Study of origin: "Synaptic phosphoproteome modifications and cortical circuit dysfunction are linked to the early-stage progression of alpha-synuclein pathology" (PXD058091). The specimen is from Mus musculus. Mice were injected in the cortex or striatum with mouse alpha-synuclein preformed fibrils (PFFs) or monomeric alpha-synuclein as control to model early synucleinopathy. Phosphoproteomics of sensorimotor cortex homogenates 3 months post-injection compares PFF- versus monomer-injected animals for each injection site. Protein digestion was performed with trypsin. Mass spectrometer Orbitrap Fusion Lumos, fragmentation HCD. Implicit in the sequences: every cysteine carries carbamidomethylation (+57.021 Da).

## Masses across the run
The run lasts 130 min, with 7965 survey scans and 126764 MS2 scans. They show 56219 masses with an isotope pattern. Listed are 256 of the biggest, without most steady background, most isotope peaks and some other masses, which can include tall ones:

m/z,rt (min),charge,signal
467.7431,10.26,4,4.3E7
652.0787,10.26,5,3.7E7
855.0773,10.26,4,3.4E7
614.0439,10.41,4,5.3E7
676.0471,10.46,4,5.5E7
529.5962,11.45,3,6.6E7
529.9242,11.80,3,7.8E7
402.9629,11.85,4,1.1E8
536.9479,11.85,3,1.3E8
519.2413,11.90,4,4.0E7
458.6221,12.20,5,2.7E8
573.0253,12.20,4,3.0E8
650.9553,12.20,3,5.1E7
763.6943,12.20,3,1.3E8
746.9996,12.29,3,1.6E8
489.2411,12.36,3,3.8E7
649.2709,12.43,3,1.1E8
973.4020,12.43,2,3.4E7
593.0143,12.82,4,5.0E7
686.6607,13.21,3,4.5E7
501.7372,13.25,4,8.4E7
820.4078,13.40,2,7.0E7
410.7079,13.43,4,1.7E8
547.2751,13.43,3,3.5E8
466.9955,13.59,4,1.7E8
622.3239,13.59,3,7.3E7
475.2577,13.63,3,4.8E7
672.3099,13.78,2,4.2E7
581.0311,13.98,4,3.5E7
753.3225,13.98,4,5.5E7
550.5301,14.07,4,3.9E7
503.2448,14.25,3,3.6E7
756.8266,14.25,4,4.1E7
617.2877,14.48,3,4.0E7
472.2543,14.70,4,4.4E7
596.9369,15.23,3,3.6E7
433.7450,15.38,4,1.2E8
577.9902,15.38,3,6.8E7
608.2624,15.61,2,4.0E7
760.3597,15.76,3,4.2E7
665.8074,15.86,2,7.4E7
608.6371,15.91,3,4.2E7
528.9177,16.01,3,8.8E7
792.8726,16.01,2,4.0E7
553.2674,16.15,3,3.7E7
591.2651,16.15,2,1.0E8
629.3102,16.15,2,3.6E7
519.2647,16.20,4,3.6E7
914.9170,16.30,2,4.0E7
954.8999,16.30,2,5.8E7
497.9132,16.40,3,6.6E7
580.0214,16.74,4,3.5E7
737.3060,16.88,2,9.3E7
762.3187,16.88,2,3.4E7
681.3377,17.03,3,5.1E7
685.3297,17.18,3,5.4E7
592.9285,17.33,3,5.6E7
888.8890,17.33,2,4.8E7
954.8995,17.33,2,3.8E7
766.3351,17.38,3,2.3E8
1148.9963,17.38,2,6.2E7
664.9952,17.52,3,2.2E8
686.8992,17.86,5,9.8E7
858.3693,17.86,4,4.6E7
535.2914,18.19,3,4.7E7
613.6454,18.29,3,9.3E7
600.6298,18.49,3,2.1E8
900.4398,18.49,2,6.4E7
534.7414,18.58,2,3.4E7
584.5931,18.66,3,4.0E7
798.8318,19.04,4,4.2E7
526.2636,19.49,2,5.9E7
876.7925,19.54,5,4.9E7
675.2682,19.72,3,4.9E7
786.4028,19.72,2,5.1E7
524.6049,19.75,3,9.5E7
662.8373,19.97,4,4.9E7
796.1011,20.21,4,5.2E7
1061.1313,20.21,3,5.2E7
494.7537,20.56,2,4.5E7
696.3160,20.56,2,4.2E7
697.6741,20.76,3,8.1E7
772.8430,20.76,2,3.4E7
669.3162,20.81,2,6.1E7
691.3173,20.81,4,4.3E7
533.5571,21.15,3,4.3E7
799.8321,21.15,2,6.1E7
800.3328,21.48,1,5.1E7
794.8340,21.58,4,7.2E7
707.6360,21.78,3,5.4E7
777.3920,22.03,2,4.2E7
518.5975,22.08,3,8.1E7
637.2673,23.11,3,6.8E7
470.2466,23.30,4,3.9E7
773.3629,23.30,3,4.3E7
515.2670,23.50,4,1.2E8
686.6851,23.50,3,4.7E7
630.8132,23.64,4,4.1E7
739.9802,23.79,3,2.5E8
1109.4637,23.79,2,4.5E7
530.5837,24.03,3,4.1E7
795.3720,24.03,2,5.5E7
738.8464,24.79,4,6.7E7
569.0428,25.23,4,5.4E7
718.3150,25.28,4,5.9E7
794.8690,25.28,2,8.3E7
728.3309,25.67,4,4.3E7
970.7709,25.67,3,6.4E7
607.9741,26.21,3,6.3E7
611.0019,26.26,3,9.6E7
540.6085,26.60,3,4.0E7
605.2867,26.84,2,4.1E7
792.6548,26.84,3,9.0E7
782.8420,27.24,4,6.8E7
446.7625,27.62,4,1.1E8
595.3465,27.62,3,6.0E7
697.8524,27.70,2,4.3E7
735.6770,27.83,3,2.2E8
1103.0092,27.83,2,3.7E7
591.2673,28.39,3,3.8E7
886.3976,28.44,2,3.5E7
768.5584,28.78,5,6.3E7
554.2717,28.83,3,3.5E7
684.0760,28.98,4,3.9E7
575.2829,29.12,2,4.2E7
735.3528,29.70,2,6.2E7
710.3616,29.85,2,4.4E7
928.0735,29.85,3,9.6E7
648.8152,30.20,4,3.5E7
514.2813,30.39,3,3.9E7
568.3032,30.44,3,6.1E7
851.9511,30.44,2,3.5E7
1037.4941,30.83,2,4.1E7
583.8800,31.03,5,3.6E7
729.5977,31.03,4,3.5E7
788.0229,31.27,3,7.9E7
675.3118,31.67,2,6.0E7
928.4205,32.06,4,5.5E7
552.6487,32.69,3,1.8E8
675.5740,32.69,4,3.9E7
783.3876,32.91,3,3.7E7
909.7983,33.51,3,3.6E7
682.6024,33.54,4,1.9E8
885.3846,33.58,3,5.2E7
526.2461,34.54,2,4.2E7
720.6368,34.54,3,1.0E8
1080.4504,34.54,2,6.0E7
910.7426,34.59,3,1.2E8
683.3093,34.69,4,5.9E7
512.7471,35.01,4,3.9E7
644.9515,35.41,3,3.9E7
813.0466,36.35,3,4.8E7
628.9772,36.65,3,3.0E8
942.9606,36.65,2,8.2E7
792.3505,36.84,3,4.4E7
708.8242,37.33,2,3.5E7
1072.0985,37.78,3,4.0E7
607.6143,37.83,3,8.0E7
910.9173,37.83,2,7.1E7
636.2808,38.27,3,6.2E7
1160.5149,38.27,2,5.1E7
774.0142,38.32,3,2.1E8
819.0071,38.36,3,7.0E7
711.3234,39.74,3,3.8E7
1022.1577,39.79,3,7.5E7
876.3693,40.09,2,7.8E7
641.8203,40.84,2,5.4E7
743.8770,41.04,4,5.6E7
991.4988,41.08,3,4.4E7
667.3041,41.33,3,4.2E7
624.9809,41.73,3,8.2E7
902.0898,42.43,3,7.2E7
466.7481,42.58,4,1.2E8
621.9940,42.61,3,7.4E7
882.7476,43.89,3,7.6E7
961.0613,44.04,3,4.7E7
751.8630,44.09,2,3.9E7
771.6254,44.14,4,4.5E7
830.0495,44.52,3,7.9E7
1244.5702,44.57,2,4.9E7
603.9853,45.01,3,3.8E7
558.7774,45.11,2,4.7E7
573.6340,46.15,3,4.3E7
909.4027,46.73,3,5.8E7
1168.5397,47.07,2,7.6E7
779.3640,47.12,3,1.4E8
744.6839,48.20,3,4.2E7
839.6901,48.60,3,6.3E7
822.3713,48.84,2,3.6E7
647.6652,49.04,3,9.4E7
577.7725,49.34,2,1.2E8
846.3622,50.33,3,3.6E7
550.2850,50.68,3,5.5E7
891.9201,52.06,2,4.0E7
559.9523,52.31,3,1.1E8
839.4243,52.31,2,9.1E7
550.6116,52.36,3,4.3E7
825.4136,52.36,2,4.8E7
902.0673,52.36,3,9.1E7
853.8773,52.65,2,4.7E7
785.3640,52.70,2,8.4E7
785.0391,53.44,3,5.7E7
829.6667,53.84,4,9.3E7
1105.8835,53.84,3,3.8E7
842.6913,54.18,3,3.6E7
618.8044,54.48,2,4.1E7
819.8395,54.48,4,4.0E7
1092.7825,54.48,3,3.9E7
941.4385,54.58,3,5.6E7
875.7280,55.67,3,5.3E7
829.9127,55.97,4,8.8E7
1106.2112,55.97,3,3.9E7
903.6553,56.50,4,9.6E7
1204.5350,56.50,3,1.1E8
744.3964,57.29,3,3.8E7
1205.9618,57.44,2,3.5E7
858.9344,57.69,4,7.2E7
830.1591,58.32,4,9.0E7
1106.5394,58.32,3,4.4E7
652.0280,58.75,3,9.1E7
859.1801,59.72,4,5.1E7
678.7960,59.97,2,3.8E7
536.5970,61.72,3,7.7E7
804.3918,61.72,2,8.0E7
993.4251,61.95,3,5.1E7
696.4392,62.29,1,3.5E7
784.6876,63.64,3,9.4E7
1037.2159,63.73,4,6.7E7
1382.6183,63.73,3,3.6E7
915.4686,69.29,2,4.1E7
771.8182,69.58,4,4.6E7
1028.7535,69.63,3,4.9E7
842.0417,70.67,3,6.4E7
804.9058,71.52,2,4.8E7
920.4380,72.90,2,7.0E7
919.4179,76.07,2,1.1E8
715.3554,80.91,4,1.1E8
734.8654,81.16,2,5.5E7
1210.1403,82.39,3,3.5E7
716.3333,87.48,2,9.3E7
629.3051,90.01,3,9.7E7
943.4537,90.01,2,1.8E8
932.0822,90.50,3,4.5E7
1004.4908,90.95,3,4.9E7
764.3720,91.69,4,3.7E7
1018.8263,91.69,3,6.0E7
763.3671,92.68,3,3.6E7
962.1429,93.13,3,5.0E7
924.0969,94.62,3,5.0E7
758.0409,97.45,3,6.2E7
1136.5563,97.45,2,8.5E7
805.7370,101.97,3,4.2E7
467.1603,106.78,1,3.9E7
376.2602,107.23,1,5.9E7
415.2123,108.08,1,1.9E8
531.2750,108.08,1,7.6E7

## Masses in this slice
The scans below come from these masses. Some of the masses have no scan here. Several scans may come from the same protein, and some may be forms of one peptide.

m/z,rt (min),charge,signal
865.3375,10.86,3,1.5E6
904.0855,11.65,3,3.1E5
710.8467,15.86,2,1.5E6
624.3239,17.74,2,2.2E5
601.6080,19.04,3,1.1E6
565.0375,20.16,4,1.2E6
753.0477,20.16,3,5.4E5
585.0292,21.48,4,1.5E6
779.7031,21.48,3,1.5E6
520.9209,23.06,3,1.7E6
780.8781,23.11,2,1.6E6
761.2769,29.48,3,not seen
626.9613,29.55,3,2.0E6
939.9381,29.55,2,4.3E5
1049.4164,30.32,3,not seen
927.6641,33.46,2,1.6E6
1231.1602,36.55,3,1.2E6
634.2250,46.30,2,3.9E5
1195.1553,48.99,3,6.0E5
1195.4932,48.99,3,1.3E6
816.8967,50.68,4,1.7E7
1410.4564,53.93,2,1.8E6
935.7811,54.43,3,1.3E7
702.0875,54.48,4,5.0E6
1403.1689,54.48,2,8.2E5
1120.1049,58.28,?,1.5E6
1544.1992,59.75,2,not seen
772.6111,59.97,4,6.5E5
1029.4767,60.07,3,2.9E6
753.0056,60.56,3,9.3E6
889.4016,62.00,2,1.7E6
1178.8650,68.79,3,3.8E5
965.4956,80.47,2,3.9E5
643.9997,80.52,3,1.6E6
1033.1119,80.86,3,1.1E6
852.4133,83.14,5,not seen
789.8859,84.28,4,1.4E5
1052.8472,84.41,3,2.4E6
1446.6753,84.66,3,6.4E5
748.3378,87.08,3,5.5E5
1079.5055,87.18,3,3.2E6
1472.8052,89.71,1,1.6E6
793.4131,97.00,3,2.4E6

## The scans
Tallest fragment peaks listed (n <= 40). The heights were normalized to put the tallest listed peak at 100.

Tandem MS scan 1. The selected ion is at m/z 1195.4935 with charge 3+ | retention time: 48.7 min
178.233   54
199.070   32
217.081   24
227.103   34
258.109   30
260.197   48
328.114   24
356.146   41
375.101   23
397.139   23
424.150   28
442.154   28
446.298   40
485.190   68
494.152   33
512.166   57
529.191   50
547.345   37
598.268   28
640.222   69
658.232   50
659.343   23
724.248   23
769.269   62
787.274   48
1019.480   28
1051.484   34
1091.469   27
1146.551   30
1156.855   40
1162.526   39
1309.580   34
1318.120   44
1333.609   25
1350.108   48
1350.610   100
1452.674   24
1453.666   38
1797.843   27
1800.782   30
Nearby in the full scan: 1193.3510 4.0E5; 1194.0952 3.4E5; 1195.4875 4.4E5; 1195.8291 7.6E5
What it could be:
1. ESES[Phospho]DQEPEEEIGM[Oxidation]TSEKNDETESTETSVLK picked at isotope +1: 65%
2. ES[Phospho]ESDQEPEEEIGM[Oxidation]TSEKNDETESTETSVLK picked at isotope +1: 25%
Too few site-determining ions to place the modification firmly.
Fragment assignments for the leading candidate:
1350.61 y24(2+)+i
485.19 int(EPEE)
658.23 b6-98
260.20 y2
787.27 b7-98
1350.11 y24(2+)
356.15 int(EPE)
446.30 y4
1453.67 y13+i
547.35 y5
1051.48 y19(2+)
199.07 b2-18
598.27 int(PEEEI)
1019.48 y19-64(2+)
328.11 b3-18
1452.67 y13
217.08 b2

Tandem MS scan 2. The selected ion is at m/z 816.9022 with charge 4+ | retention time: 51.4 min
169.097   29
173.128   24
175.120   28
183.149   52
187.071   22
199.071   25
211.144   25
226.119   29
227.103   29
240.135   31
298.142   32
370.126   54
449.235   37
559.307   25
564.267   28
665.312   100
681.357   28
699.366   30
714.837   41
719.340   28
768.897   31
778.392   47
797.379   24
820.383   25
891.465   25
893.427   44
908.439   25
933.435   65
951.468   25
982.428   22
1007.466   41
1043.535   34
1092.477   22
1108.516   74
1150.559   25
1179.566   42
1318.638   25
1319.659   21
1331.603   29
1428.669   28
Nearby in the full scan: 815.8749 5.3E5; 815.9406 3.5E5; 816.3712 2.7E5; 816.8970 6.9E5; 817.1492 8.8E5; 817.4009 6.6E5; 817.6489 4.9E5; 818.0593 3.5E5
What it could be:
1. ETTKVGT[Phospho]PTDIHSEKELPITNDITDSSQK: 65%
2. ETTKVGTPTDIHS[Phospho]EKELPITNDITDSSQK: 10%
3. ETTKVGTPT[Phospho]DIHSEKELPITNDITDSSQK: 5%
4. ET[Phospho]TKVGTPTDIHSEKELPITNDITDSSQK: 5%
Too few site-determining ions to place the modification firmly.
Fragment assignments for the leading candidate:
665.31 y6
1108.52 y10
778.39 y7
893.43 y8
1007.47 y9
449.24 y4
699.37 b7-98
564.27 y5
559.31 b5
1318.64 y12
1092.48 b10-18

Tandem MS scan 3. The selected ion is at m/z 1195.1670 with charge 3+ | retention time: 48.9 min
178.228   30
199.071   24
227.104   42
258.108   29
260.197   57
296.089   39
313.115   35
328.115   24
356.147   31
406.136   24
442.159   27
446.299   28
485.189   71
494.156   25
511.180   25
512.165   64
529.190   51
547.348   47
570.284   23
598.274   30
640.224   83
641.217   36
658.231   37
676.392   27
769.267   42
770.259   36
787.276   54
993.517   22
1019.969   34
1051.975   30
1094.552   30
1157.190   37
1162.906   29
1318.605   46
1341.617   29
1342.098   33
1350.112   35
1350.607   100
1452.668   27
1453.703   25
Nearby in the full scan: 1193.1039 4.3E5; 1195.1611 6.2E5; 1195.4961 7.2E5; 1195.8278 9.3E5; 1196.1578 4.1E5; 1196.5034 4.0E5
What it could be:
1. ES[Phospho]ESDQEPEEEIGM[Oxidation]TSEKNDETESTETSVLK: 50%
2. ESES[Phospho]DQEPEEEIGM[Oxidation]TSEKNDETESTETSVLK: 35%
Too few site-determining ions to place the modification firmly.
Fragment assignments for the leading candidate:
1350.61 y24(2+)+i
485.19 int(EPEE)
260.20 y2
787.28 b7-98
547.35 y5
658.23 b6-98
1350.11 y24(2+)
356.15 int(EPE)
1094.55 y10
598.27 int(PEEEI)
1341.62 y24-17(2+)
446.30 y4
1452.67 y13
676.39 y6
328.12 b3-98
199.07 b2-98
993.52 y9

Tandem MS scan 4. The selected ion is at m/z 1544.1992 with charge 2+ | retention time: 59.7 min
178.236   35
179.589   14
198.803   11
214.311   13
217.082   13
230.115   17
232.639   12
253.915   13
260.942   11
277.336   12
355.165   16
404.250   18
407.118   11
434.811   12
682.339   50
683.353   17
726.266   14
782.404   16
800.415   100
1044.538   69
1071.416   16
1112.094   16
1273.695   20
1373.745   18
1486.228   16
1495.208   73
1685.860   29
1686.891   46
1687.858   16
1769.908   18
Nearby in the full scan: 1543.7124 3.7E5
What it could be:
1. TQSESETQESLT[Phospho]PSEVTKPFPPSDASVK picked at isotope +1: 15%
2. TQS[Phospho]ESETQ[Deamidated]ESLTPSEVTKPFPPSDASVK: 15%
3. TQS[Phospho]ESETQESLTPSEVTKPFPPSDASVK picked at isotope +1: 10%
4. TQSES[Phospho]ETQESLTPSEVTKPFPPSDASVK picked at isotope +1: 5%
Fragment assignments for the leading candidate:
800.42 y8
1044.54 y10
1685.86 y16
1273.70 y12
404.25 y4
230.12 b2
782.40 y8-18

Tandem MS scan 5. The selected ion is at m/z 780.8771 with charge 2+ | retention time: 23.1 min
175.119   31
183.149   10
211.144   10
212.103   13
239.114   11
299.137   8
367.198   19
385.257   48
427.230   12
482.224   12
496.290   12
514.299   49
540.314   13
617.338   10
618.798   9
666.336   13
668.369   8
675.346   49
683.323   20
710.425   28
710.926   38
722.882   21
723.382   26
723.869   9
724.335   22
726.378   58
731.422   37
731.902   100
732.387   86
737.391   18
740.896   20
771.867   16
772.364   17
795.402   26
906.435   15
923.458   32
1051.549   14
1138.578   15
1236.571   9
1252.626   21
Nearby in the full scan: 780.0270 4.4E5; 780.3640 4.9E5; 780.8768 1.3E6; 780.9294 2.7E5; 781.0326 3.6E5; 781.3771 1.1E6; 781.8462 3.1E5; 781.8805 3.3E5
What it could be:
1. LPNSKQS[Phospho]PDEPLR: 99%
Fragment assignments:
726.38 y6
514.30 y4
675.35 y12-98(2+)
385.26 y3
923.46 y8-98
175.12 y1
795.40 y7-98
724.34 y12(2+)
1252.63 y11-98
737.39 b7-98
772.36 precursor-17(2+)
771.87 precursor-18(2+)
1138.58 y10-98
1051.55 y9-98
540.31 b5
212.10 int(PN)
496.29 y4-18
427.23 int(PNSK)
183.15 a2
211.14 b2
1236.57 y10
299.14 int(PNS)
668.37 b6

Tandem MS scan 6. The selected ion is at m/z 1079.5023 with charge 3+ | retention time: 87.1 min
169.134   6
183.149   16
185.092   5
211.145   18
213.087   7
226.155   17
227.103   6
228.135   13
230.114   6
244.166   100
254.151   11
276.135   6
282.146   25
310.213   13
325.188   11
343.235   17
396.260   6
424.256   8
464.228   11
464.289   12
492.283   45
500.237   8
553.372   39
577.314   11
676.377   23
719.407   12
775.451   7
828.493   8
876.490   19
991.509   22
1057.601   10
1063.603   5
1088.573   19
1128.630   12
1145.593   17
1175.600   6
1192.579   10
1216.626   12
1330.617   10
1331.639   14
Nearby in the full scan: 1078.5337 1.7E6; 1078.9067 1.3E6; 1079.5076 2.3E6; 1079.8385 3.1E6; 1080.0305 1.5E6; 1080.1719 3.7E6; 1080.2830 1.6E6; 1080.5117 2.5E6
What it could be:
1. VQPPSPLPSSIDSNS[Phospho]S[Phospho]PEEATQFQPIVPK: 15%
2. VQPPSPLPS[Phospho]SIDSNSS[Phospho]PEEATQFQPIVPK: 15%
3. VQPPSPLPSS[Phospho]IDSNSS[Phospho]PEEATQFQPIVPK: 15%
4. VQPPSPLPSSIDS[Phospho]NSS[Phospho]PEEATQFQPIVPK: 10%
Too few site-determining ions to place the modification firmly.
Fragment assignments for the leading candidate:
244.17 y2
492.28 int(PPSPL)
553.37 y5
282.15 int(PPS)
343.24 y3
226.16 y2-18
310.21 int(PIV)
228.14 b2
719.41 b7
1128.63 y10
325.19 b3
1057.60 y9
500.24 int(PSSID)
828.49 y7

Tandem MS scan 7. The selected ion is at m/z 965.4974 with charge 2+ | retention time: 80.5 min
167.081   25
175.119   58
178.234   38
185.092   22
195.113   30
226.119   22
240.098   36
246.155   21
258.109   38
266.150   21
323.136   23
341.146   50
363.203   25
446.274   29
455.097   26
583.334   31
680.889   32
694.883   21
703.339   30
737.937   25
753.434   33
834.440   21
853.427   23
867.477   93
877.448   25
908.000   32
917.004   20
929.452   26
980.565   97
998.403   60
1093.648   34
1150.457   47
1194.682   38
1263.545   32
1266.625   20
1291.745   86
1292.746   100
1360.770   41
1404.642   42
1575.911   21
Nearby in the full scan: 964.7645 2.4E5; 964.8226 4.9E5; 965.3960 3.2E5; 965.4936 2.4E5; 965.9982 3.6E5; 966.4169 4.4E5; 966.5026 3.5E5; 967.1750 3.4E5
What it could be:
1. EQTLS[Phospho]PTIINGLHSIAR: 99%
Fragment assignments:
1292.75 y12+i
980.57 y9
867.48 y8
1291.75 y12
175.12 y1
341.15 b3-18
1360.77 y13-98
258.11 b2
1194.68 y11
240.10 b2-18
1093.65 y10
753.43 y7
680.89 y13-98(2+)
583.33 y5
446.27 y4
246.16 y2

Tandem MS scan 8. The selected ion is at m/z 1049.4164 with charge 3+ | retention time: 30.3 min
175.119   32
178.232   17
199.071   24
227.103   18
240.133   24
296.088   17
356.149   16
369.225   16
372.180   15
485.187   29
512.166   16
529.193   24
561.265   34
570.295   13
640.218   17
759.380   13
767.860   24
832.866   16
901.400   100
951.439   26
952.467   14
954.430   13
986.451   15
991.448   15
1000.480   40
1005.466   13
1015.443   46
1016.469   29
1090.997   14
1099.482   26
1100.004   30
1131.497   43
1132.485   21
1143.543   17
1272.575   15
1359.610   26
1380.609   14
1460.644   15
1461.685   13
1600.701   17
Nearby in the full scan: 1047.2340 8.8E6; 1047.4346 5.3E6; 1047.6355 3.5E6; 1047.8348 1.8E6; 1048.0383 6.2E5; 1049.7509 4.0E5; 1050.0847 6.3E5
What it could be:
1. ES[Phospho]ESDQEPEEEIGM[Oxidation]TSEKNPQDEQER: 55%
2. ESES[Phospho]DQEPEEEIGM[Oxidation]TSEKNPQDEQER: 35%
Too few site-determining ions to place the modification firmly.
Fragment assignments for the leading candidate:
901.40 y7
1015.44 y8
1131.50 y19(2+)
561.27 y4
175.12 y1
485.19 int(EPEE)
1359.61 y11
199.07 b2-98
1143.54 y9
832.87 y14(2+)
1460.64 y12
1272.58 y10

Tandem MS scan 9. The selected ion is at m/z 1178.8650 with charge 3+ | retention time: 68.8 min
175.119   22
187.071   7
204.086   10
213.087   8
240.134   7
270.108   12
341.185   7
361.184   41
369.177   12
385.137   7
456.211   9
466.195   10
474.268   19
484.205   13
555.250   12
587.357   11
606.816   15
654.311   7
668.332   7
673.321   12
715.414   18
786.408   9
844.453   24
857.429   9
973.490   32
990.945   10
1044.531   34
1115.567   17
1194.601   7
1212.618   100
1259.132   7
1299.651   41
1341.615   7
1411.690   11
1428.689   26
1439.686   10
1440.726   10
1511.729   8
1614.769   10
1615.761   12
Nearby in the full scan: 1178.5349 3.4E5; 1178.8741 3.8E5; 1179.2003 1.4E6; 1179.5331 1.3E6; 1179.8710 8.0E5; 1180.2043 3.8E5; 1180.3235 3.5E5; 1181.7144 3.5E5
What it could be:
1. VDGPDVALKDSDQVAQS[Phospho]DGEESPAAEEQLLGER: 75%
2. VDGPDVALKDS[Phospho]DQVAQSDGEESPAAEEQLLGER: 25%
Too few site-determining ions to place the modification firmly.
Fragment assignments for the leading candidate:
1212.62 y11
361.18 y3
1299.65 y12
1044.53 y9
973.49 y8
1428.69 y13
844.45 y7
175.12 y1
474.27 y4
715.41 y6
1115.57 y10
606.82 y11(2+)
484.21 b5
1615.76 y15+i
369.18 b4
270.11 int(DGP)
587.36 y5
1411.69 y13-17
1614.77 y15
1439.69 b14
466.20 b5-18
456.21 a5
213.09 int(PD)
240.13 int(PAA)
385.14 int(DGPD)
187.07 int(GE)
654.31 b7
1194.60 y11-18

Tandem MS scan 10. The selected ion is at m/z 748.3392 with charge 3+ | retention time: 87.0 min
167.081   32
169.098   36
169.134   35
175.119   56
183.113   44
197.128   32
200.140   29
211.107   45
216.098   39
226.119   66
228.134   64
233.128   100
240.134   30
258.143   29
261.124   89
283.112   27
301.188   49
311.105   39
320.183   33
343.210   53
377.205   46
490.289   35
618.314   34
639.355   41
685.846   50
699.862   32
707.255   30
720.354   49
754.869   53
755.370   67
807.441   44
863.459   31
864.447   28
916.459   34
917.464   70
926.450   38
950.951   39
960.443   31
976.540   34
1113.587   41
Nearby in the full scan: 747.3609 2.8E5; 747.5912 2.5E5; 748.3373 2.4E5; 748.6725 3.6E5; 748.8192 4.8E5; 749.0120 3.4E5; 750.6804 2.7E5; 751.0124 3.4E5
What it could be:
1. INPYMSS[Phospho]PCHIEMILTEK: 85%
Fragment assignments:
228.13 b2
685.85 y11(2+)
720.35 y12-98(2+)
377.21 y3
211.11 b2-17
490.29 y4
976.54 y8
863.46 y7
200.14 a2
258.14 y2-18

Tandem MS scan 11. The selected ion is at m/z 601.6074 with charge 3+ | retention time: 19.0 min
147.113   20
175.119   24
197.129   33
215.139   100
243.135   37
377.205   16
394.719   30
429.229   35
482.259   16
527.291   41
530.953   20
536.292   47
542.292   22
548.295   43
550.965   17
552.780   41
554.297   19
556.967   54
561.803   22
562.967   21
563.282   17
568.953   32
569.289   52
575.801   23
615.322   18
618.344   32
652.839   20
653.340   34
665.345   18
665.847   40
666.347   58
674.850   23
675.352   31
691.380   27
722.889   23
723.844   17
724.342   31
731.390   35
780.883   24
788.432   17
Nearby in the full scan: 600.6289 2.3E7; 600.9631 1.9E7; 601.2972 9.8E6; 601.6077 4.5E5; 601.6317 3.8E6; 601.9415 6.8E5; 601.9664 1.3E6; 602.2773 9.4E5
What it could be:
1. NEKLS[Phospho]PVS[Phospho]PSAKTER: 99%
Fragment assignments:
569.29 precursor-98(3+)+i
527.29 y10-98(2+)
731.39 y13-98(2+)
429.23 y8-98(2+)
568.95 precursor-98(3+)
394.72 y7(2+)
691.38 y6
175.12 y1
554.30 b5-98
788.43 y7

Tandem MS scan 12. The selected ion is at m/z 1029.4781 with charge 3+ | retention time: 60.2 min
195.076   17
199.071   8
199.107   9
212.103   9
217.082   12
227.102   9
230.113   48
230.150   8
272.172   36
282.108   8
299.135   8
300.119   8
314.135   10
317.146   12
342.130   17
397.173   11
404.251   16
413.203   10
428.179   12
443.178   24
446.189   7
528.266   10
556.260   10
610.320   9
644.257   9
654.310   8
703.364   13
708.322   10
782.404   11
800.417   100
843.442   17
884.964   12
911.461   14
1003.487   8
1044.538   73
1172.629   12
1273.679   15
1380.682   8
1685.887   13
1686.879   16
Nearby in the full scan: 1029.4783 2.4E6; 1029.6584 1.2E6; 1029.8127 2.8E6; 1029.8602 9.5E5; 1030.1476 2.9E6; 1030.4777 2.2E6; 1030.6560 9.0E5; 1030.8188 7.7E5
What it could be:
1. TQSESETQESLT[Phospho]PSEVTKPFPPSDASVK: 80%
2. TQSESETQES[Phospho]LTPSEVTKPFPPSDASVK: 5%
Too few site-determining ions to place the modification firmly.
Fragment assignments for the leading candidate:
800.42 y8
1044.54 y10
230.11 b2
843.44 y16(2+)
404.25 y4
1686.88 y16+i
1273.68 y12
703.36 y7
1685.89 y16
428.18 b4-18
317.15 b3
217.08 int(SE)
1172.63 y11
884.96 y17-98(2+)
397.17 int(PPSD)
782.40 y8-18
413.20 int(PSEV)
314.14 int(PSE)
212.10 b2-18
644.26 b6-18
299.14 b3-18
230.15 int(TK)
199.07 int(SE-18)
300.12 b3-17
446.19 b4

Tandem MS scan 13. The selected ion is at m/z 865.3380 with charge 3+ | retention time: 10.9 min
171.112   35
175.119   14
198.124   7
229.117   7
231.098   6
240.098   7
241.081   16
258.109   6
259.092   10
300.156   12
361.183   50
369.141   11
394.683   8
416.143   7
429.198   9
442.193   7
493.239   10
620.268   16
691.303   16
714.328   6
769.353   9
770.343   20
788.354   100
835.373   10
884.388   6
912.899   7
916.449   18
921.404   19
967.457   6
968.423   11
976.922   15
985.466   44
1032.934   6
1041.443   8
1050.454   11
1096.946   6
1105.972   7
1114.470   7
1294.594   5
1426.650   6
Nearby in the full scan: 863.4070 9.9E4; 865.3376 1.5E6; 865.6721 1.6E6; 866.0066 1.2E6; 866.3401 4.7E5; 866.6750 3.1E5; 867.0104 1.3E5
What it could be:
1. AVEEQGDDQDS[Phospho]EKS[Phospho]KPAGSDGER: 99%
Fragment assignments:
788.35 y8
361.18 y3
985.47 y10-98
171.11 b2
770.34 y8-18
916.45 y9
241.08 int(EE-18)
620.27 y6
691.30 y7
175.12 y1
300.16 b3
259.09 int(EE)
493.24 y10-98(2+)
429.20 b4
394.68 y8(2+)
240.10 int(EQ-18)
229.12 int(VE)
416.14 int(QGDD)
231.10 int(EE-28)
1096.95 b21-98(2+)
258.11 int(EQ)

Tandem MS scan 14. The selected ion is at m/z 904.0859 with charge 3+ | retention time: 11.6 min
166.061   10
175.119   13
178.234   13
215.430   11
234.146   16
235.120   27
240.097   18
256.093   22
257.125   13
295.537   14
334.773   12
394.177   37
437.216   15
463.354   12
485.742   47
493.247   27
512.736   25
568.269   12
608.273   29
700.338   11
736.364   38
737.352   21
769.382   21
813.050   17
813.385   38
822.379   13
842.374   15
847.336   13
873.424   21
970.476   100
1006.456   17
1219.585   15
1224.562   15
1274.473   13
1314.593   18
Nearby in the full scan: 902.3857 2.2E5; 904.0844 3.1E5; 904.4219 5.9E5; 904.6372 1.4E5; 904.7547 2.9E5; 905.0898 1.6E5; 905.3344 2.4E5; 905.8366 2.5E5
What it could be:
1. GSEPSTEHSQKEVTQDPHKDVCSK: 90%
Fragment assignments:
970.48 y8
485.74 y8(2+)
736.36 y6
813.39 b15(2+)
394.18 y3
608.27 y5
493.25 y4
235.12 int(PH)
256.09 b3-18
873.42 y7
1314.59 y11
813.05 y21(3+)
234.15 y2
437.22 y7(2+)

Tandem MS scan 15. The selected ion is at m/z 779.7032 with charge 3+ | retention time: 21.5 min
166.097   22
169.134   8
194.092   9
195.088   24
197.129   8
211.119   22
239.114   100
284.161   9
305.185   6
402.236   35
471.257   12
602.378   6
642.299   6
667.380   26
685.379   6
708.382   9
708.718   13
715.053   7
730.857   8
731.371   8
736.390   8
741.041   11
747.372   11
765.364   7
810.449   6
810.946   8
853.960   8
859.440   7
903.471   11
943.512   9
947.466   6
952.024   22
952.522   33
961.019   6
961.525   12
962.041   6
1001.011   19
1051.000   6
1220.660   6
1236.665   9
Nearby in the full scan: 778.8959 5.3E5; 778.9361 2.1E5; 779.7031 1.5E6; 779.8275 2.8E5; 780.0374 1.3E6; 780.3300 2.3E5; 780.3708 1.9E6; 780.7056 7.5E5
What it could be:
1. HTPVSPSSKNEKLS[Phospho]PVS[Phospho]PSAK: 85%
Fragment assignments:
239.11 b2
402.24 y4
667.38 y7-98
211.12 a2
1001.01 y19-98(2+)
471.26 y5-98
903.47 b9-18
284.16 int(PVS)
169.13 int(PV-28)
197.13 int(PV)
765.36 y7
859.44 y16-98(2+)
947.47 y9-98
305.19 y3

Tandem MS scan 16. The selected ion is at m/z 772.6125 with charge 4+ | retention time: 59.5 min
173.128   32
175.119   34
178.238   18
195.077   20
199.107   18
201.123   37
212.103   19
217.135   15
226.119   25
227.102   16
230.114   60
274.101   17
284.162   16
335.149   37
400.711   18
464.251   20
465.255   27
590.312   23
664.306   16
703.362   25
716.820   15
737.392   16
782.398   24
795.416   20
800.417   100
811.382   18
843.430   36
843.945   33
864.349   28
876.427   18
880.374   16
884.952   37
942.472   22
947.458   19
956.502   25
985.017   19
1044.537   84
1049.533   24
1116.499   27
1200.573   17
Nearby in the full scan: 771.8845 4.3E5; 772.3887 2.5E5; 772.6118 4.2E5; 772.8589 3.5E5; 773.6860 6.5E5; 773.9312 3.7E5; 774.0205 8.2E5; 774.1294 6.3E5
What it could be:
1. TQSESETQESLT[Phospho]PSEVTKPFPPSDASVK picked at isotope +1: 80%
2. TQSESETQES[Phospho]LTPSEVTKPFPPSDASVK picked at isotope +1: 5%
Too few site-determining ions to place the modification firmly.
Fragment assignments for the leading candidate:
800.42 y8
1044.54 y10
230.11 b2
884.95 y17-98(2+)
201.12 int(SL)
173.13 int(SL-28)
703.36 y7
782.40 y8-18
1049.53 y20-98(2+)
212.10 b2-18
985.02 y19-98(2+)
400.71 y8(2+)
274.10 int(SDA)

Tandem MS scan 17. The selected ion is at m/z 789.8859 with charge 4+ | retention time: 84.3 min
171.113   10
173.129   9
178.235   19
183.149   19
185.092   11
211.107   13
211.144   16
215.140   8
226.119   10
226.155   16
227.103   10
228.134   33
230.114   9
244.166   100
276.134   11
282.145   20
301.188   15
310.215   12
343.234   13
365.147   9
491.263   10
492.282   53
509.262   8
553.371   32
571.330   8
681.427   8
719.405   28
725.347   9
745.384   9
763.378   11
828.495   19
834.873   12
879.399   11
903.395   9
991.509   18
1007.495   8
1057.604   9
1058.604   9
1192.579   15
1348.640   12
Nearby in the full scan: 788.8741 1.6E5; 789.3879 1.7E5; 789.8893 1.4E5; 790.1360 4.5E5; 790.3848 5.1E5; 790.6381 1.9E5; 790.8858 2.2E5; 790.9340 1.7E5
What it could be:
1. VQPPSPLPSSIDSNSS[Phospho]PEEATQFQPIVPK: 45%
2. VQPPSPLPSSIDSNS[Phospho]SPEEATQFQPIVPK: 10%
3. VQPPSPLPSS[Phospho]IDSNSSPEEATQFQPIVPK: 10%
4. VQPPSPLPSSIDS[Phospho]NSSPEEATQFQPIVPK: 10%
Too few site-determining ions to place the modification firmly.
Fragment assignments for the leading candidate:
244.17 y2
492.28 int(PPSPL)
228.13 b2
553.37 y5
719.41 b7
282.15 int(PPS)
828.50 y7
183.15 int(PL-28)
226.16 y2-18
211.14 int(PL)
211.11 b2-17
343.23 y3
310.22 int(PIV)
276.13 int(QF)
185.09 int(PS)
227.10 int(PE)
226.12 int(QP)
491.26 b5-18
1058.60 y9+i
1057.60 y9
230.11 int(TQ)
681.43 y6

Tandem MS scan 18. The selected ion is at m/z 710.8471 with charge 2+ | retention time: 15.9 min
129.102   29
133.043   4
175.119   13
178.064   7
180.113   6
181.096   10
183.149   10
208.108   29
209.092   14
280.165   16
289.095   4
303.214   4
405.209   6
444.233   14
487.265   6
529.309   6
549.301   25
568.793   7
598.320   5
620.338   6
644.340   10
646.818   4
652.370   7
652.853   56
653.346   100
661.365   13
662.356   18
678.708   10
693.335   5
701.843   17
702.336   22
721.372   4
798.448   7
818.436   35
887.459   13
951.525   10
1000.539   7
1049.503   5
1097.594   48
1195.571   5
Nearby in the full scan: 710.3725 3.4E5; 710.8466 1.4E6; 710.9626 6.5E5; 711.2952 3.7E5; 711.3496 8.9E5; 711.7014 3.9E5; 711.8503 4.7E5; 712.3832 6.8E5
What it could be:
1. QPPIS[Phospho]PTSKTER: 99%
Fragment assignments:
1097.59 y10-98
818.44 y7
208.11 b2-18
549.30 y10-98(2+)
702.34 precursor-17(2+)
701.84 precursor-18(2+)
444.23 y8-98(2+)
209.09 b2-17
175.12 y1
887.46 y8-98
1000.54 y9-98
620.34 y5
405.21 y3
1195.57 y10
646.82 y11(2+)

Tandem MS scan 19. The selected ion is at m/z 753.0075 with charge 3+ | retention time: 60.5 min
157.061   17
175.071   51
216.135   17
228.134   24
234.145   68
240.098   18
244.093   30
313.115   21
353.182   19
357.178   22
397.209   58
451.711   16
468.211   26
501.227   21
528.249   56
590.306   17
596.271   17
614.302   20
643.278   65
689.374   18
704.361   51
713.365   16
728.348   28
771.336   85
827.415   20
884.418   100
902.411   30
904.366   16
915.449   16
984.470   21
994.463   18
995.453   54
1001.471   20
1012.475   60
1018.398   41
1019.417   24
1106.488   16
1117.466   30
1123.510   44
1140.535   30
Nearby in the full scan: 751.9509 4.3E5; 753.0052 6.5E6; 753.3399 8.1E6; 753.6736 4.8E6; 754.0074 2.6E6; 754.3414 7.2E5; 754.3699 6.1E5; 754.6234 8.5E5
What it could be:
1. SSSS[Phospho]PQHLNVQQLQDMYSK: 65%
2. SSS[Phospho]SPQHLNVQQLQDMYSK: 25%
3. SS[Phospho]SSPQHLNVQQLQDMYSK: 5%
Too few site-determining ions to place the modification firmly.
Fragment assignments for the leading candidate:
884.42 y7
771.34 y6
234.15 y2
643.28 y5
1012.48 y8
397.21 y3
528.25 y4
995.45 y8-17
175.07 b2
1123.51 y9-17
1018.40 b9
244.09 b3-18
1140.54 y9
1117.47 b10
228.13 int(LN)
357.18 int(LQD)
689.37 int(PQHLNV)
994.46 y8-18
590.31 int(PQHLN)
157.06 b2-18
216.14 y2-18
904.37 b8

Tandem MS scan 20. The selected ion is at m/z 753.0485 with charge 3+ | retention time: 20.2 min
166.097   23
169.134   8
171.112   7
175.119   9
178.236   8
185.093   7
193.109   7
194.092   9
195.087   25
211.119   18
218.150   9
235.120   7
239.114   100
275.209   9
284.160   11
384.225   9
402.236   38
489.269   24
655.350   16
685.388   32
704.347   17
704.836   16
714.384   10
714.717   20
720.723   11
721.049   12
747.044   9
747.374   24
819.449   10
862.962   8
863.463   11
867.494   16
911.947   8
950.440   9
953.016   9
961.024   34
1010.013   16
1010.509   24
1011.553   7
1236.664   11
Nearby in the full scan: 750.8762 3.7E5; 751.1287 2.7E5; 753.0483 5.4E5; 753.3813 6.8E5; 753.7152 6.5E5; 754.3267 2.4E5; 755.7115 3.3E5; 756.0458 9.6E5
Compared with scan 15, this peptide measures about 79.96 Da lighter. Recurring here: scan 15's b2 and y4. Moved by the same mass: that scan's y7 to 685.39.
What it could be:
1. HTPVSPSSKNEKLS[Phospho]PVSPSAK: 90%
Fragment assignments:
239.11 b2
402.24 y4
961.02 y19-98(2+)
685.39 y7
747.37 precursor-17(3+)
489.27 y5
1010.51 y19(2+)+i
211.12 a2
1010.01 y19(2+)
867.49 y9-98
863.46 y17-98(2+)+i
284.16 int(PVS)
819.45 y16-98(2+)
218.15 y2
384.23 y4-18
747.04 precursor-18(3+)
862.96 y17-98(2+)
911.95 y17(2+)
185.09 int(SP)
1011.55 y20-98(2+)
193.11 y4-17(2+)

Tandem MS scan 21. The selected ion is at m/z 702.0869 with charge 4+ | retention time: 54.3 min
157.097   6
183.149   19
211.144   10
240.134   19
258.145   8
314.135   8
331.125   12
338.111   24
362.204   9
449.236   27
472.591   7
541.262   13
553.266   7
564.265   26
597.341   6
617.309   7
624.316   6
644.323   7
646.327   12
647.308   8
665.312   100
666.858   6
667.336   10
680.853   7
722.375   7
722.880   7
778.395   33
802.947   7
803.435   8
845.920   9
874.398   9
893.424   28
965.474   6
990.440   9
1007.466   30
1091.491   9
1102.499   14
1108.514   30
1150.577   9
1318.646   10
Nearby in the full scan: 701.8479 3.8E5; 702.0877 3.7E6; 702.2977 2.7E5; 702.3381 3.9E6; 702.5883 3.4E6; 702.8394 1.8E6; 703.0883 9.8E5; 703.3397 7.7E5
What it could be:
1. VGT[Phospho]PTDIHSEKELPITNDITDSSQK: 85%
2. VGTPTDIHS[Phospho]EKELPITNDITDSSQK: 10%
Too few site-determining ions to place the modification firmly.
Fragment assignments for the leading candidate:
665.31 y6
778.40 y7
1108.51 y10
1007.47 y9
893.42 y8
449.24 y4
564.27 y5
338.11 b3
183.15 int(LP-28)
240.13 b3-98
541.26 int(PITND)
331.13 int(TND)
211.14 int(LP)
1318.65 y12
1091.49 y10-17
362.20 y3
990.44 y9-17
314.14 int(PTD)
258.15 y2-17
553.27 b6-98
965.47 b18-98(2+)
157.10 b2

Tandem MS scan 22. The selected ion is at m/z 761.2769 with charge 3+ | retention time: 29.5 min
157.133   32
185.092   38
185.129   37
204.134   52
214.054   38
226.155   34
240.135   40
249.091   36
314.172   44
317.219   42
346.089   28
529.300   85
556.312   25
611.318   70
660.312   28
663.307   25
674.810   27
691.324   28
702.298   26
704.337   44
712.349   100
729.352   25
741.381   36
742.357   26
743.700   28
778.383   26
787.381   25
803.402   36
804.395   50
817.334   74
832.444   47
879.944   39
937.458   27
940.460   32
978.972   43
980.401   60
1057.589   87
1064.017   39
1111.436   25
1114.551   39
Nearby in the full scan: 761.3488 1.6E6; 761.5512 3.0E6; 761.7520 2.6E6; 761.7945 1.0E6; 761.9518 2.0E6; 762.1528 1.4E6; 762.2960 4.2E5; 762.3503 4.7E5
What it could be: unassigned

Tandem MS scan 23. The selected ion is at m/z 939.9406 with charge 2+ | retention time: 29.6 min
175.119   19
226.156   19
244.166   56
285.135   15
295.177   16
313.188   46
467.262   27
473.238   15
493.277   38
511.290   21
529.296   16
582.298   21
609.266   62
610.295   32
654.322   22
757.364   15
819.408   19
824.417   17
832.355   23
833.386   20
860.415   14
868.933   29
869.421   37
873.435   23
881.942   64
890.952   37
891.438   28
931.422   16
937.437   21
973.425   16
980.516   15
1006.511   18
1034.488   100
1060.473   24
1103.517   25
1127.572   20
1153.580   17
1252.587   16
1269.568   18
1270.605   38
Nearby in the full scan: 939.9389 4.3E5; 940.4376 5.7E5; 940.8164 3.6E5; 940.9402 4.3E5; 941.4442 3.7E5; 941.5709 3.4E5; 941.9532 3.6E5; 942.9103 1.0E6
What it could be:
1. TEKNHFESSPLPTS[Phospho]PK: 95%
Fragment assignments:
609.27 y5
244.17 y2
313.19 y3-98
1270.61 b11
890.95 precursor-98(2+)
610.30 b5
1060.47 b9
582.30 a5
511.29 y5-98
226.16 y2-18
819.41 y7
1269.57 y11
1252.59 b11-18
931.42 precursor-17(2+)
757.36 b6
473.24 b4

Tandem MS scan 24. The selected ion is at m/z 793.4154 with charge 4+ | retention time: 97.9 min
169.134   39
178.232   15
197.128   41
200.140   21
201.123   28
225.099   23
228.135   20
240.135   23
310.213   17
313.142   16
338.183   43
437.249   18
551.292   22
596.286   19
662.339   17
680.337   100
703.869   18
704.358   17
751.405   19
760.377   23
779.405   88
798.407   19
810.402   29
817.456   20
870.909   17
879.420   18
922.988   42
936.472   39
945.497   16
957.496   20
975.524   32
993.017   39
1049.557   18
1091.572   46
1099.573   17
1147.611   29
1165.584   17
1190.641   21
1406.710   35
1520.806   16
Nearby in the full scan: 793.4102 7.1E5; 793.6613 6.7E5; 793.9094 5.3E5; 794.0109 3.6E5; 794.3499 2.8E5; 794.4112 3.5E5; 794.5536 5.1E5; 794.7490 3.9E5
What it could be:
1. SHLVNEVPVLAS[Phospho]PDLLSEVSEMKQDLIK: 90%
Fragment assignments:
680.34 b6
779.41 b7
1091.57 y9
338.18 b3
922.99 y16(2+)
197.13 int(VP)
993.02 y18-98(2+)
169.13 int(VP-28)
1406.71 y12
975.52 b9
1147.61 y21-98(2+)
201.12 int(LS)
225.10 b2
551.29 b5
1190.64 y10
751.41 y13-18(2+)
437.25 b4
703.87 y12(2+)
1049.56 y19-98(2+)
310.21 int(PVL)
1099.57 b21-98(2+)

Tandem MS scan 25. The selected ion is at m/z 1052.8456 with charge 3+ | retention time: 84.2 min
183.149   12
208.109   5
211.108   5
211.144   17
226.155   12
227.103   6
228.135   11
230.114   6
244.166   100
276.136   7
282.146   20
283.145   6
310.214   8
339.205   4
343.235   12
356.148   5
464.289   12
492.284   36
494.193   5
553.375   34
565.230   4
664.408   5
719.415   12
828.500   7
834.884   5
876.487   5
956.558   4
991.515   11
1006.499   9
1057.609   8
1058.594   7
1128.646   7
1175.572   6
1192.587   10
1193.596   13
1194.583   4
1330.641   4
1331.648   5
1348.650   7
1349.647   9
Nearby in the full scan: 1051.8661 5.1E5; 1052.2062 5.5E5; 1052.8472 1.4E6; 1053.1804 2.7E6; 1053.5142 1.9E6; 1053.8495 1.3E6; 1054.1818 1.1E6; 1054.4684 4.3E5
What it could be:
1. VQPPSPLPSSIDSNSS[Phospho]PEEATQFQPIVPK: 50%
2. VQPPSPLPSSIDSNS[Phospho]SPEEATQFQPIVPK: 15%
3. VQPPSPLPS[Phospho]SIDSNSSPEEATQFQPIVPK: 10%
4. VQPPSPLPSSIDS[Phospho]NSSPEEATQFQPIVPK: 5%
Too few site-determining ions to place the modification firmly.
Fragment assignments for the leading candidate:
244.17 y2
492.28 int(PPSPL)
553.38 y5
282.15 int(PPS)
211.14 int(PL)
226.16 y2-18
183.15 int(PL-28)
343.24 y3
719.42 b7
228.14 b2
310.21 int(PIV)
1057.61 y9
828.50 y7
276.14 int(QF)
1128.65 y10
227.10 int(PE)
230.11 int(TQ)
664.41 y6-17
211.11 b2-17
356.15 int(PEE)
956.56 y8
339.21 int(QPI)

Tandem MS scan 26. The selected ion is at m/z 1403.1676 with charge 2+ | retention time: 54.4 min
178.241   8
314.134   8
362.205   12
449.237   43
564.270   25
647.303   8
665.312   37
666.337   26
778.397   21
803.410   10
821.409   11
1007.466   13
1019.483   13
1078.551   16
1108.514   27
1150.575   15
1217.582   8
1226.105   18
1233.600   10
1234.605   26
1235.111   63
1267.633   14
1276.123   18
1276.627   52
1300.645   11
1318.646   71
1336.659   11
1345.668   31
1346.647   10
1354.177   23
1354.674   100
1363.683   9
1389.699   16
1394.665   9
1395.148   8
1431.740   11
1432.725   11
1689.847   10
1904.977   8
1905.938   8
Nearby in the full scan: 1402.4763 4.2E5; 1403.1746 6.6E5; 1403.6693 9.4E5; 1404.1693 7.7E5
The same neutral mass as scan 21, in a different charge state and at about the same time. Shared peaks include that scan's y3, y4, y5, y6, y7, y9, y10 and y12.
What it could be:
1. VGT[Phospho]PTDIHSEKELPITNDITDSSQK: 90%
2. VGTPT[Phospho]DIHSEKELPITNDITDSSQK: 5%
Too few site-determining ions to place the modification firmly.
Fragment assignments for the leading candidate:
1318.65 y12
1235.11 y22(2+)+i
1276.63 b12-98
449.24 y4
665.31 y6
1108.51 y10
666.34 b7-98
1234.61 y22(2+)
564.27 y5
1354.18 precursor-98(2+)
778.40 y7
1276.12 y23-98(2+)
1226.11 y22-17(2+)
1389.70 b13-98
1019.48 b10-98
1007.47 y9
362.21 y3
1431.74 y13
1300.65 y12-18
803.41 b8-98
1394.67 precursor-17(2+)
314.13 int(PTD)
647.30 y6-18
1904.98 y17

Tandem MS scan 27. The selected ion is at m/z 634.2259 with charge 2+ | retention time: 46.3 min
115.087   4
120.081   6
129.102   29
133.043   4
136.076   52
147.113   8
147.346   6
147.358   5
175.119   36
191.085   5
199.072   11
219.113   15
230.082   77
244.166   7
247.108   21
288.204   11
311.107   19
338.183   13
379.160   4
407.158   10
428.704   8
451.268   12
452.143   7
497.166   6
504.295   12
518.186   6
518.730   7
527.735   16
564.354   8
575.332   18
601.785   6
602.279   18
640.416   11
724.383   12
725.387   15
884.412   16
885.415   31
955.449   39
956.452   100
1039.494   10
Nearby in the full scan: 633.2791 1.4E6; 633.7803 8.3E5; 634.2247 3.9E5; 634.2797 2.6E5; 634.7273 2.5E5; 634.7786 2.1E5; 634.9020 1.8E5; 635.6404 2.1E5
What it could be:
1. [Gln->pyro-Glu]-QSDS[Phospho]NAS[Phospho]FLR: 95%
Fragment assignments:
175.12 y1
575.33 y5-98
602.28 y4
504.30 y4-98
288.20 y2
199.07 b2
120.08 immonium F
497.17 b5-98
Probable second peptide in the scan: YM[Oxidation]ACCLLYR [z=2] - b2 311.11, y2 338.18, y3 451.27, y4 564.35, y5 724.38, y6 884.41, y7 955.45

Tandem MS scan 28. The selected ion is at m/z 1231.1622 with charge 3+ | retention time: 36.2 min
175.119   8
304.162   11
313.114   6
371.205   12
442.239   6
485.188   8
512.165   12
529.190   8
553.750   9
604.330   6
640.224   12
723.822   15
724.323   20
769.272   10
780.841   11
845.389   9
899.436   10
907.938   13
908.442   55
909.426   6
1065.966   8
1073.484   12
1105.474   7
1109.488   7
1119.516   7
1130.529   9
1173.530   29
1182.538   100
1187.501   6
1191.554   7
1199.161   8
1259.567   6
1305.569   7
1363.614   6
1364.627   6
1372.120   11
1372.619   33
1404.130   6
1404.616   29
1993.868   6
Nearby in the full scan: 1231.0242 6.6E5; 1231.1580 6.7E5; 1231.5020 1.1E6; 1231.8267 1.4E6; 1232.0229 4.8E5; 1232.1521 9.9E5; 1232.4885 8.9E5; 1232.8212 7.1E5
What it could be:
1. ESES[Phospho]DQEPEEEIGM[Oxidation]TSEKNPQDEQERMEER: 30%
2. ES[Phospho]ESDQEPEEEIGM[Oxidation]TSEKNPQDEQERMEER: 25%
Too few site-determining ions to place the modification firmly.
Fragment assignments for the leading candidate:
1372.62 y23-64(2+)+i
724.32 y11(2+)+i
723.82 y11(2+)
1073.48 y18-64(2+)
780.84 y12(2+)
1372.12 y23-64(2+)
304.16 y2
553.75 y8(2+)
175.12 y1
1105.47 y18(2+)
1404.13 y23(2+)

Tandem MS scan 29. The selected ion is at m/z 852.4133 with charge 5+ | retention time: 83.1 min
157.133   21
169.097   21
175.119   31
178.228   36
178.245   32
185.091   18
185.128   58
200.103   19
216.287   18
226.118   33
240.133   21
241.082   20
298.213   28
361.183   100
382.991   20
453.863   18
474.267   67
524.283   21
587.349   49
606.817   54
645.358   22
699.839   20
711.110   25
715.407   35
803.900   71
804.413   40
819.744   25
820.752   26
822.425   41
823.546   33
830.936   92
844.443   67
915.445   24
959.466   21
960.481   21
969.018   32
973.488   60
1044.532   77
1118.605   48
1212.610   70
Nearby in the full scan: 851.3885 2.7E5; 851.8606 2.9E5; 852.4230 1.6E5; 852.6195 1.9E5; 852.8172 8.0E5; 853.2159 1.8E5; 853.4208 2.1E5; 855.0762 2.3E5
What it could be:
1. IALALNKVDGPDVALKDSDQVAQSDGEES[Phospho]PAAEEQLLGER: 45%
2. IALALNKVDGPDVALKDS[Phospho]DQVAQSDGEESPAAEEQLLGER: 25%
3. IALALNKVDGPDVALKDSDQVAQS[Phospho]DGEESPAAEEQLLGER: 15%
Too few site-determining ions to place the modification firmly.
Fragment assignments for the leading candidate:
361.18 y3
1044.53 y9
1212.61 y11
844.44 y7
474.27 y4
973.49 y8
185.13 b2
606.82 y11(2+)
587.35 y5
715.41 y6
823.55 b8
175.12 y1
298.21 b3
645.36 b13-17(2+)
157.13 a2
240.13 int(PAA)
169.10 int(PA)
960.48 b28(3+)
200.10 int(AQ)

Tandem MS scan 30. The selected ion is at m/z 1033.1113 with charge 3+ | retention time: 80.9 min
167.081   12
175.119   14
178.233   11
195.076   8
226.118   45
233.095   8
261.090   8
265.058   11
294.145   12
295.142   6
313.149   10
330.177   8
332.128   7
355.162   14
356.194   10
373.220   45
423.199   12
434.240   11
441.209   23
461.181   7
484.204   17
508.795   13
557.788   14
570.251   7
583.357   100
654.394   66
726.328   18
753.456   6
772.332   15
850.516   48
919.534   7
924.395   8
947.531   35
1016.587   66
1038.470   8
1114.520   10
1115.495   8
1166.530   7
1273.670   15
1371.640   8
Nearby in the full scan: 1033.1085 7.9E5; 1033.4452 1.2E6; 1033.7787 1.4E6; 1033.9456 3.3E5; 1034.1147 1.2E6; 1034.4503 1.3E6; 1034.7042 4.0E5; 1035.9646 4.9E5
What it could be:
1. EMAPQSQPQEELEMGS[Phospho]MPS[Phospho]PVAPLPTR: 90%
Fragment assignments:
583.36 y5
654.39 y6
1016.59 y10-98
850.52 y8
373.22 y3
226.12 int(PQ)
441.21 int(PQSQ)
726.33 int(PQEELE)
484.20 int(PQEE)
772.33 b7
175.12 y1
557.79 y10(2+)
355.16 int(PQE)
508.80 y10-98(2+)
265.06 int(PS[Phospho])
356.19 y3-17
313.15 int(PQS)
1114.52 y20-98(2+)
1371.64 y13-98
233.10 a2
261.09 b2
461.18 int(PS[Phospho]PV)
919.53 y9-98
332.13 b3
295.14 int(PQS-18)
753.46 y7

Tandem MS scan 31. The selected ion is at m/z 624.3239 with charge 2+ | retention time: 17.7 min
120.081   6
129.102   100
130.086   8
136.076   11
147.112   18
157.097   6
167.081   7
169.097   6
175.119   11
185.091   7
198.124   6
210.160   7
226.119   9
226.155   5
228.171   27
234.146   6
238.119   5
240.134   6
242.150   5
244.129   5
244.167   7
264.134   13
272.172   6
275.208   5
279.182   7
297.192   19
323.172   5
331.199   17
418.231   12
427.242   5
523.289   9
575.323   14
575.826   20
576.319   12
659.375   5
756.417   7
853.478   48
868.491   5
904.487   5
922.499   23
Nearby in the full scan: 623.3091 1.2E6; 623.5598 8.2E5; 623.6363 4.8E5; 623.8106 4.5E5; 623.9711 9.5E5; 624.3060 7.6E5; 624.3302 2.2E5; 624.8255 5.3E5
What it could be:
1. VKS[Phospho]PPQISPSK: 99%
Fragment assignments:
129.10 y1-18
853.48 y8
228.17 b2
922.50 y9-98
297.19 b3-98
147.11 y1
331.20 y3
418.23 y4
523.29 int(PPQIS)
130.09 y1-17
210.16 b2-18
756.42 y7
234.15 y2
659.38 y6
427.24 y8(2+)
323.17 int(PPQ)

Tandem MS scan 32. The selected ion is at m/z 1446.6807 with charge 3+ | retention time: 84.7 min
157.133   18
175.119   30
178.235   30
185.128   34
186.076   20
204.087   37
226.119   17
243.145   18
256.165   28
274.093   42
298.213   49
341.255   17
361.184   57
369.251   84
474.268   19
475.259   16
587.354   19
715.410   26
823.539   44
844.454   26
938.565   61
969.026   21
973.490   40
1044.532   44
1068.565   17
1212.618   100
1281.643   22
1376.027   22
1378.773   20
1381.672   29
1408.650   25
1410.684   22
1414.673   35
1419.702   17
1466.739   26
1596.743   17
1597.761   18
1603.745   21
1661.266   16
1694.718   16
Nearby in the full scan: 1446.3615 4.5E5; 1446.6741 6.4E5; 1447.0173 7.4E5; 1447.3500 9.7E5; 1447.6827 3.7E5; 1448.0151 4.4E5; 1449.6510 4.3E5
What it could be:
1. IALALNKVDGPDVALKDS[Phospho]DQVAQSDGEES[Phospho]PAAEEQLLGER: 60%
2. IALALNKVDGPDVALKDSDQVAQS[Phospho]DGEES[Phospho]PAAEEQLLGER: 30%
Too few site-determining ions to place the modification firmly.
Fragment assignments for the leading candidate:
1212.62 y11
369.25 b4
938.57 b9
361.18 y3
298.21 b3
1044.53 y9
823.54 b8
973.49 y8
185.13 b2
175.12 y1
256.17 int(ALA)
844.45 y7
715.41 y6
1281.64 y12-98
1410.68 y13-98
474.27 y4
587.35 y5
243.15 int(NK)
157.13 a2
341.26 a4
1596.74 y15-98
1694.72 y15

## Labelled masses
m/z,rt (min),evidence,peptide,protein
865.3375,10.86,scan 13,AVEEQGDDQDS[Phospho]EKS[Phospho]KPAGSDGER,Hnrnpul2
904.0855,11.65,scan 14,GSEPSTEHSQKEVTQDPHKDVCSK,Ank2
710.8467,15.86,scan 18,QPPIS[Phospho]PTSKTER,Ank2
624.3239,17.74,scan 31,VKS[Phospho]PPQISPSK,Bcas3
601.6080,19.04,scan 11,NEKLS[Phospho]PVS[Phospho]PSAKTER,Ank2
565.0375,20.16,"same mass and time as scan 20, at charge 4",HTPVSPSSKNEKLS[Phospho]PVSPSAK,Ank2
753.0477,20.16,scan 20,HTPVSPSSKNEKLS[Phospho]PVSPSAK,Ank2
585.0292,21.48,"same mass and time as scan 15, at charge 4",HTPVSPSSKNEKLS[Phospho]PVS[Phospho]PSAK,Ank2
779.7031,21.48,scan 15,HTPVSPSSKNEKLS[Phospho]PVS[Phospho]PSAK,Ank2
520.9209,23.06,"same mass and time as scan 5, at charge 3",LPNSKQS[Phospho]PDEPLR,Tardbp
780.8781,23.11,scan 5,LPNSKQS[Phospho]PDEPLR,Tardbp
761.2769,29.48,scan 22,unknown,-
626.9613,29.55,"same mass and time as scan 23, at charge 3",TEKNHFESSPLPTS[Phospho]PK,Kcnb1
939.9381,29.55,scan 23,TEKNHFESSPLPTS[Phospho]PK,Kcnb1
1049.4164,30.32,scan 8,ES[Phospho]ESDQEPEEEIGM[Oxidation]TSEKNPQDEQER (site uncertain),a variant or close relative of Ank2
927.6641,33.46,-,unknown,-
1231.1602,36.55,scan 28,ESES[Phospho]DQEPEEEIGM[Oxidation]TSEKNPQDEQERMEER (only a guess),"a variant or close relative of Ank2, if the peptide is right"
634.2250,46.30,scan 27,[Gln->pyro-Glu]-QSDS[Phospho]NAS[Phospho]FLR,a variant or close relative of Ank2
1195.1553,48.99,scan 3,ES[Phospho]ESDQEPEEEIGM[Oxidation]TSEKNDETESTETSVLK (site uncertain),Ank2
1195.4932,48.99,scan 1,ESES[Phospho]DQEPEEEIGM[Oxidation]TSEKNDETESTETSVLK picked at isotope +1 (site uncertain),Ank2
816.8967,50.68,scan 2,ETTKVGT[Phospho]PTDIHSEKELPITNDITDSSQK (site uncertain),Ank2
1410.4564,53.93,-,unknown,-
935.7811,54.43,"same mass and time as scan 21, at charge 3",VGT[Phospho]PTDIHSEKELPITNDITDSSQK (site uncertain),Ank2
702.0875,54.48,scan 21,VGT[Phospho]PTDIHSEKELPITNDITDSSQK (site uncertain),Ank2
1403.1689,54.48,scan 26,VGT[Phospho]PTDIHSEKELPITNDITDSSQK (site uncertain),Ank2
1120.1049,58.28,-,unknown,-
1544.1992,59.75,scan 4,TQSESETQESLT[Phospho]PSEVTKPFPPSDASVK picked at isotope +1 (only a guess),"Ank2, if the peptide is right"
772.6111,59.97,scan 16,TQSESETQESLT[Phospho]PSEVTKPFPPSDASVK picked at isotope +1 (site uncertain),Ank2
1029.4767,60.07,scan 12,TQSESETQESLT[Phospho]PSEVTKPFPPSDASVK (site uncertain),Ank2
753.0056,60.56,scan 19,SSSS[Phospho]PQHLNVQQLQDMYSK (site uncertain),Kcnb1
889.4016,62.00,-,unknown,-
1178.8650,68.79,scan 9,VDGPDVALKDSDQVAQS[Phospho]DGEESPAAEEQLLGER (site uncertain),Sec31a
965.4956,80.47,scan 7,EQTLS[Phospho]PTIINGLHSIAR,Sec31a
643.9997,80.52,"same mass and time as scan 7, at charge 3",EQTLS[Phospho]PTIINGLHSIAR,Sec31a
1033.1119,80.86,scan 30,EMAPQSQPQEELEMGS[Phospho]MPS[Phospho]PVAPLPTR,Kcnb1
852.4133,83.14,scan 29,IALALNKVDGPDVALKDSDQVAQSDGEES[Phospho]PAAEEQLLGER (site uncertain),Sec31a
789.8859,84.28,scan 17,VQPPSPLPSSIDSNSS[Phospho]PEEATQFQPIVPK (only a guess),"Ank2, if the peptide is right"
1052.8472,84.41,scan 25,VQPPSPLPSSIDSNSS[Phospho]PEEATQFQPIVPK (only a guess),"Ank2, if the peptide is right"
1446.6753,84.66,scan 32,IALALNKVDGPDVALKDS[Phospho]DQVAQSDGEES[Phospho]PAAEEQLLGER (site uncertain),Sec31a
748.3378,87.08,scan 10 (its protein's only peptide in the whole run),INPYMSS[Phospho]PCHIEMILTEK,Rpl17 (rests on one peptide)
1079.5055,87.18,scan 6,VQPPSPLPSSIDSNS[Phospho]S[Phospho]PEEATQFQPIVPK (only a guess),"Ank2, if the peptide is right"
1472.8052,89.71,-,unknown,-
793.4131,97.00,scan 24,SHLVNEVPVLAS[Phospho]PDLLSEVSEMKQDLIK,Ank2

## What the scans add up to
- Scans 1, 2, 3, 8, 11, 12, 14, 15, 16, 18, 20, 21, 24, 26 and 27: 11 peptides of Ankyrin-2 (Ank2, Q8C8R3) or of its close relatives. Scans 4, 6, 17, 25 and 28 may belong here too.
- Scans 7, 9, 29 and 32: 3 peptides of Protein transport protein Sec31A (Sec31a, Q3UPL0). These scans cover residues 503-542 and 1169-1185 of its 1230 residues.
- Scans 19, 23 and 30: 3 peptides of Potassium voltage-gated channel subfamily B member 1 (Kcnb1, Q03717). These scans cover residues 517-535, 549-575 and 791-806 of its 857 residues.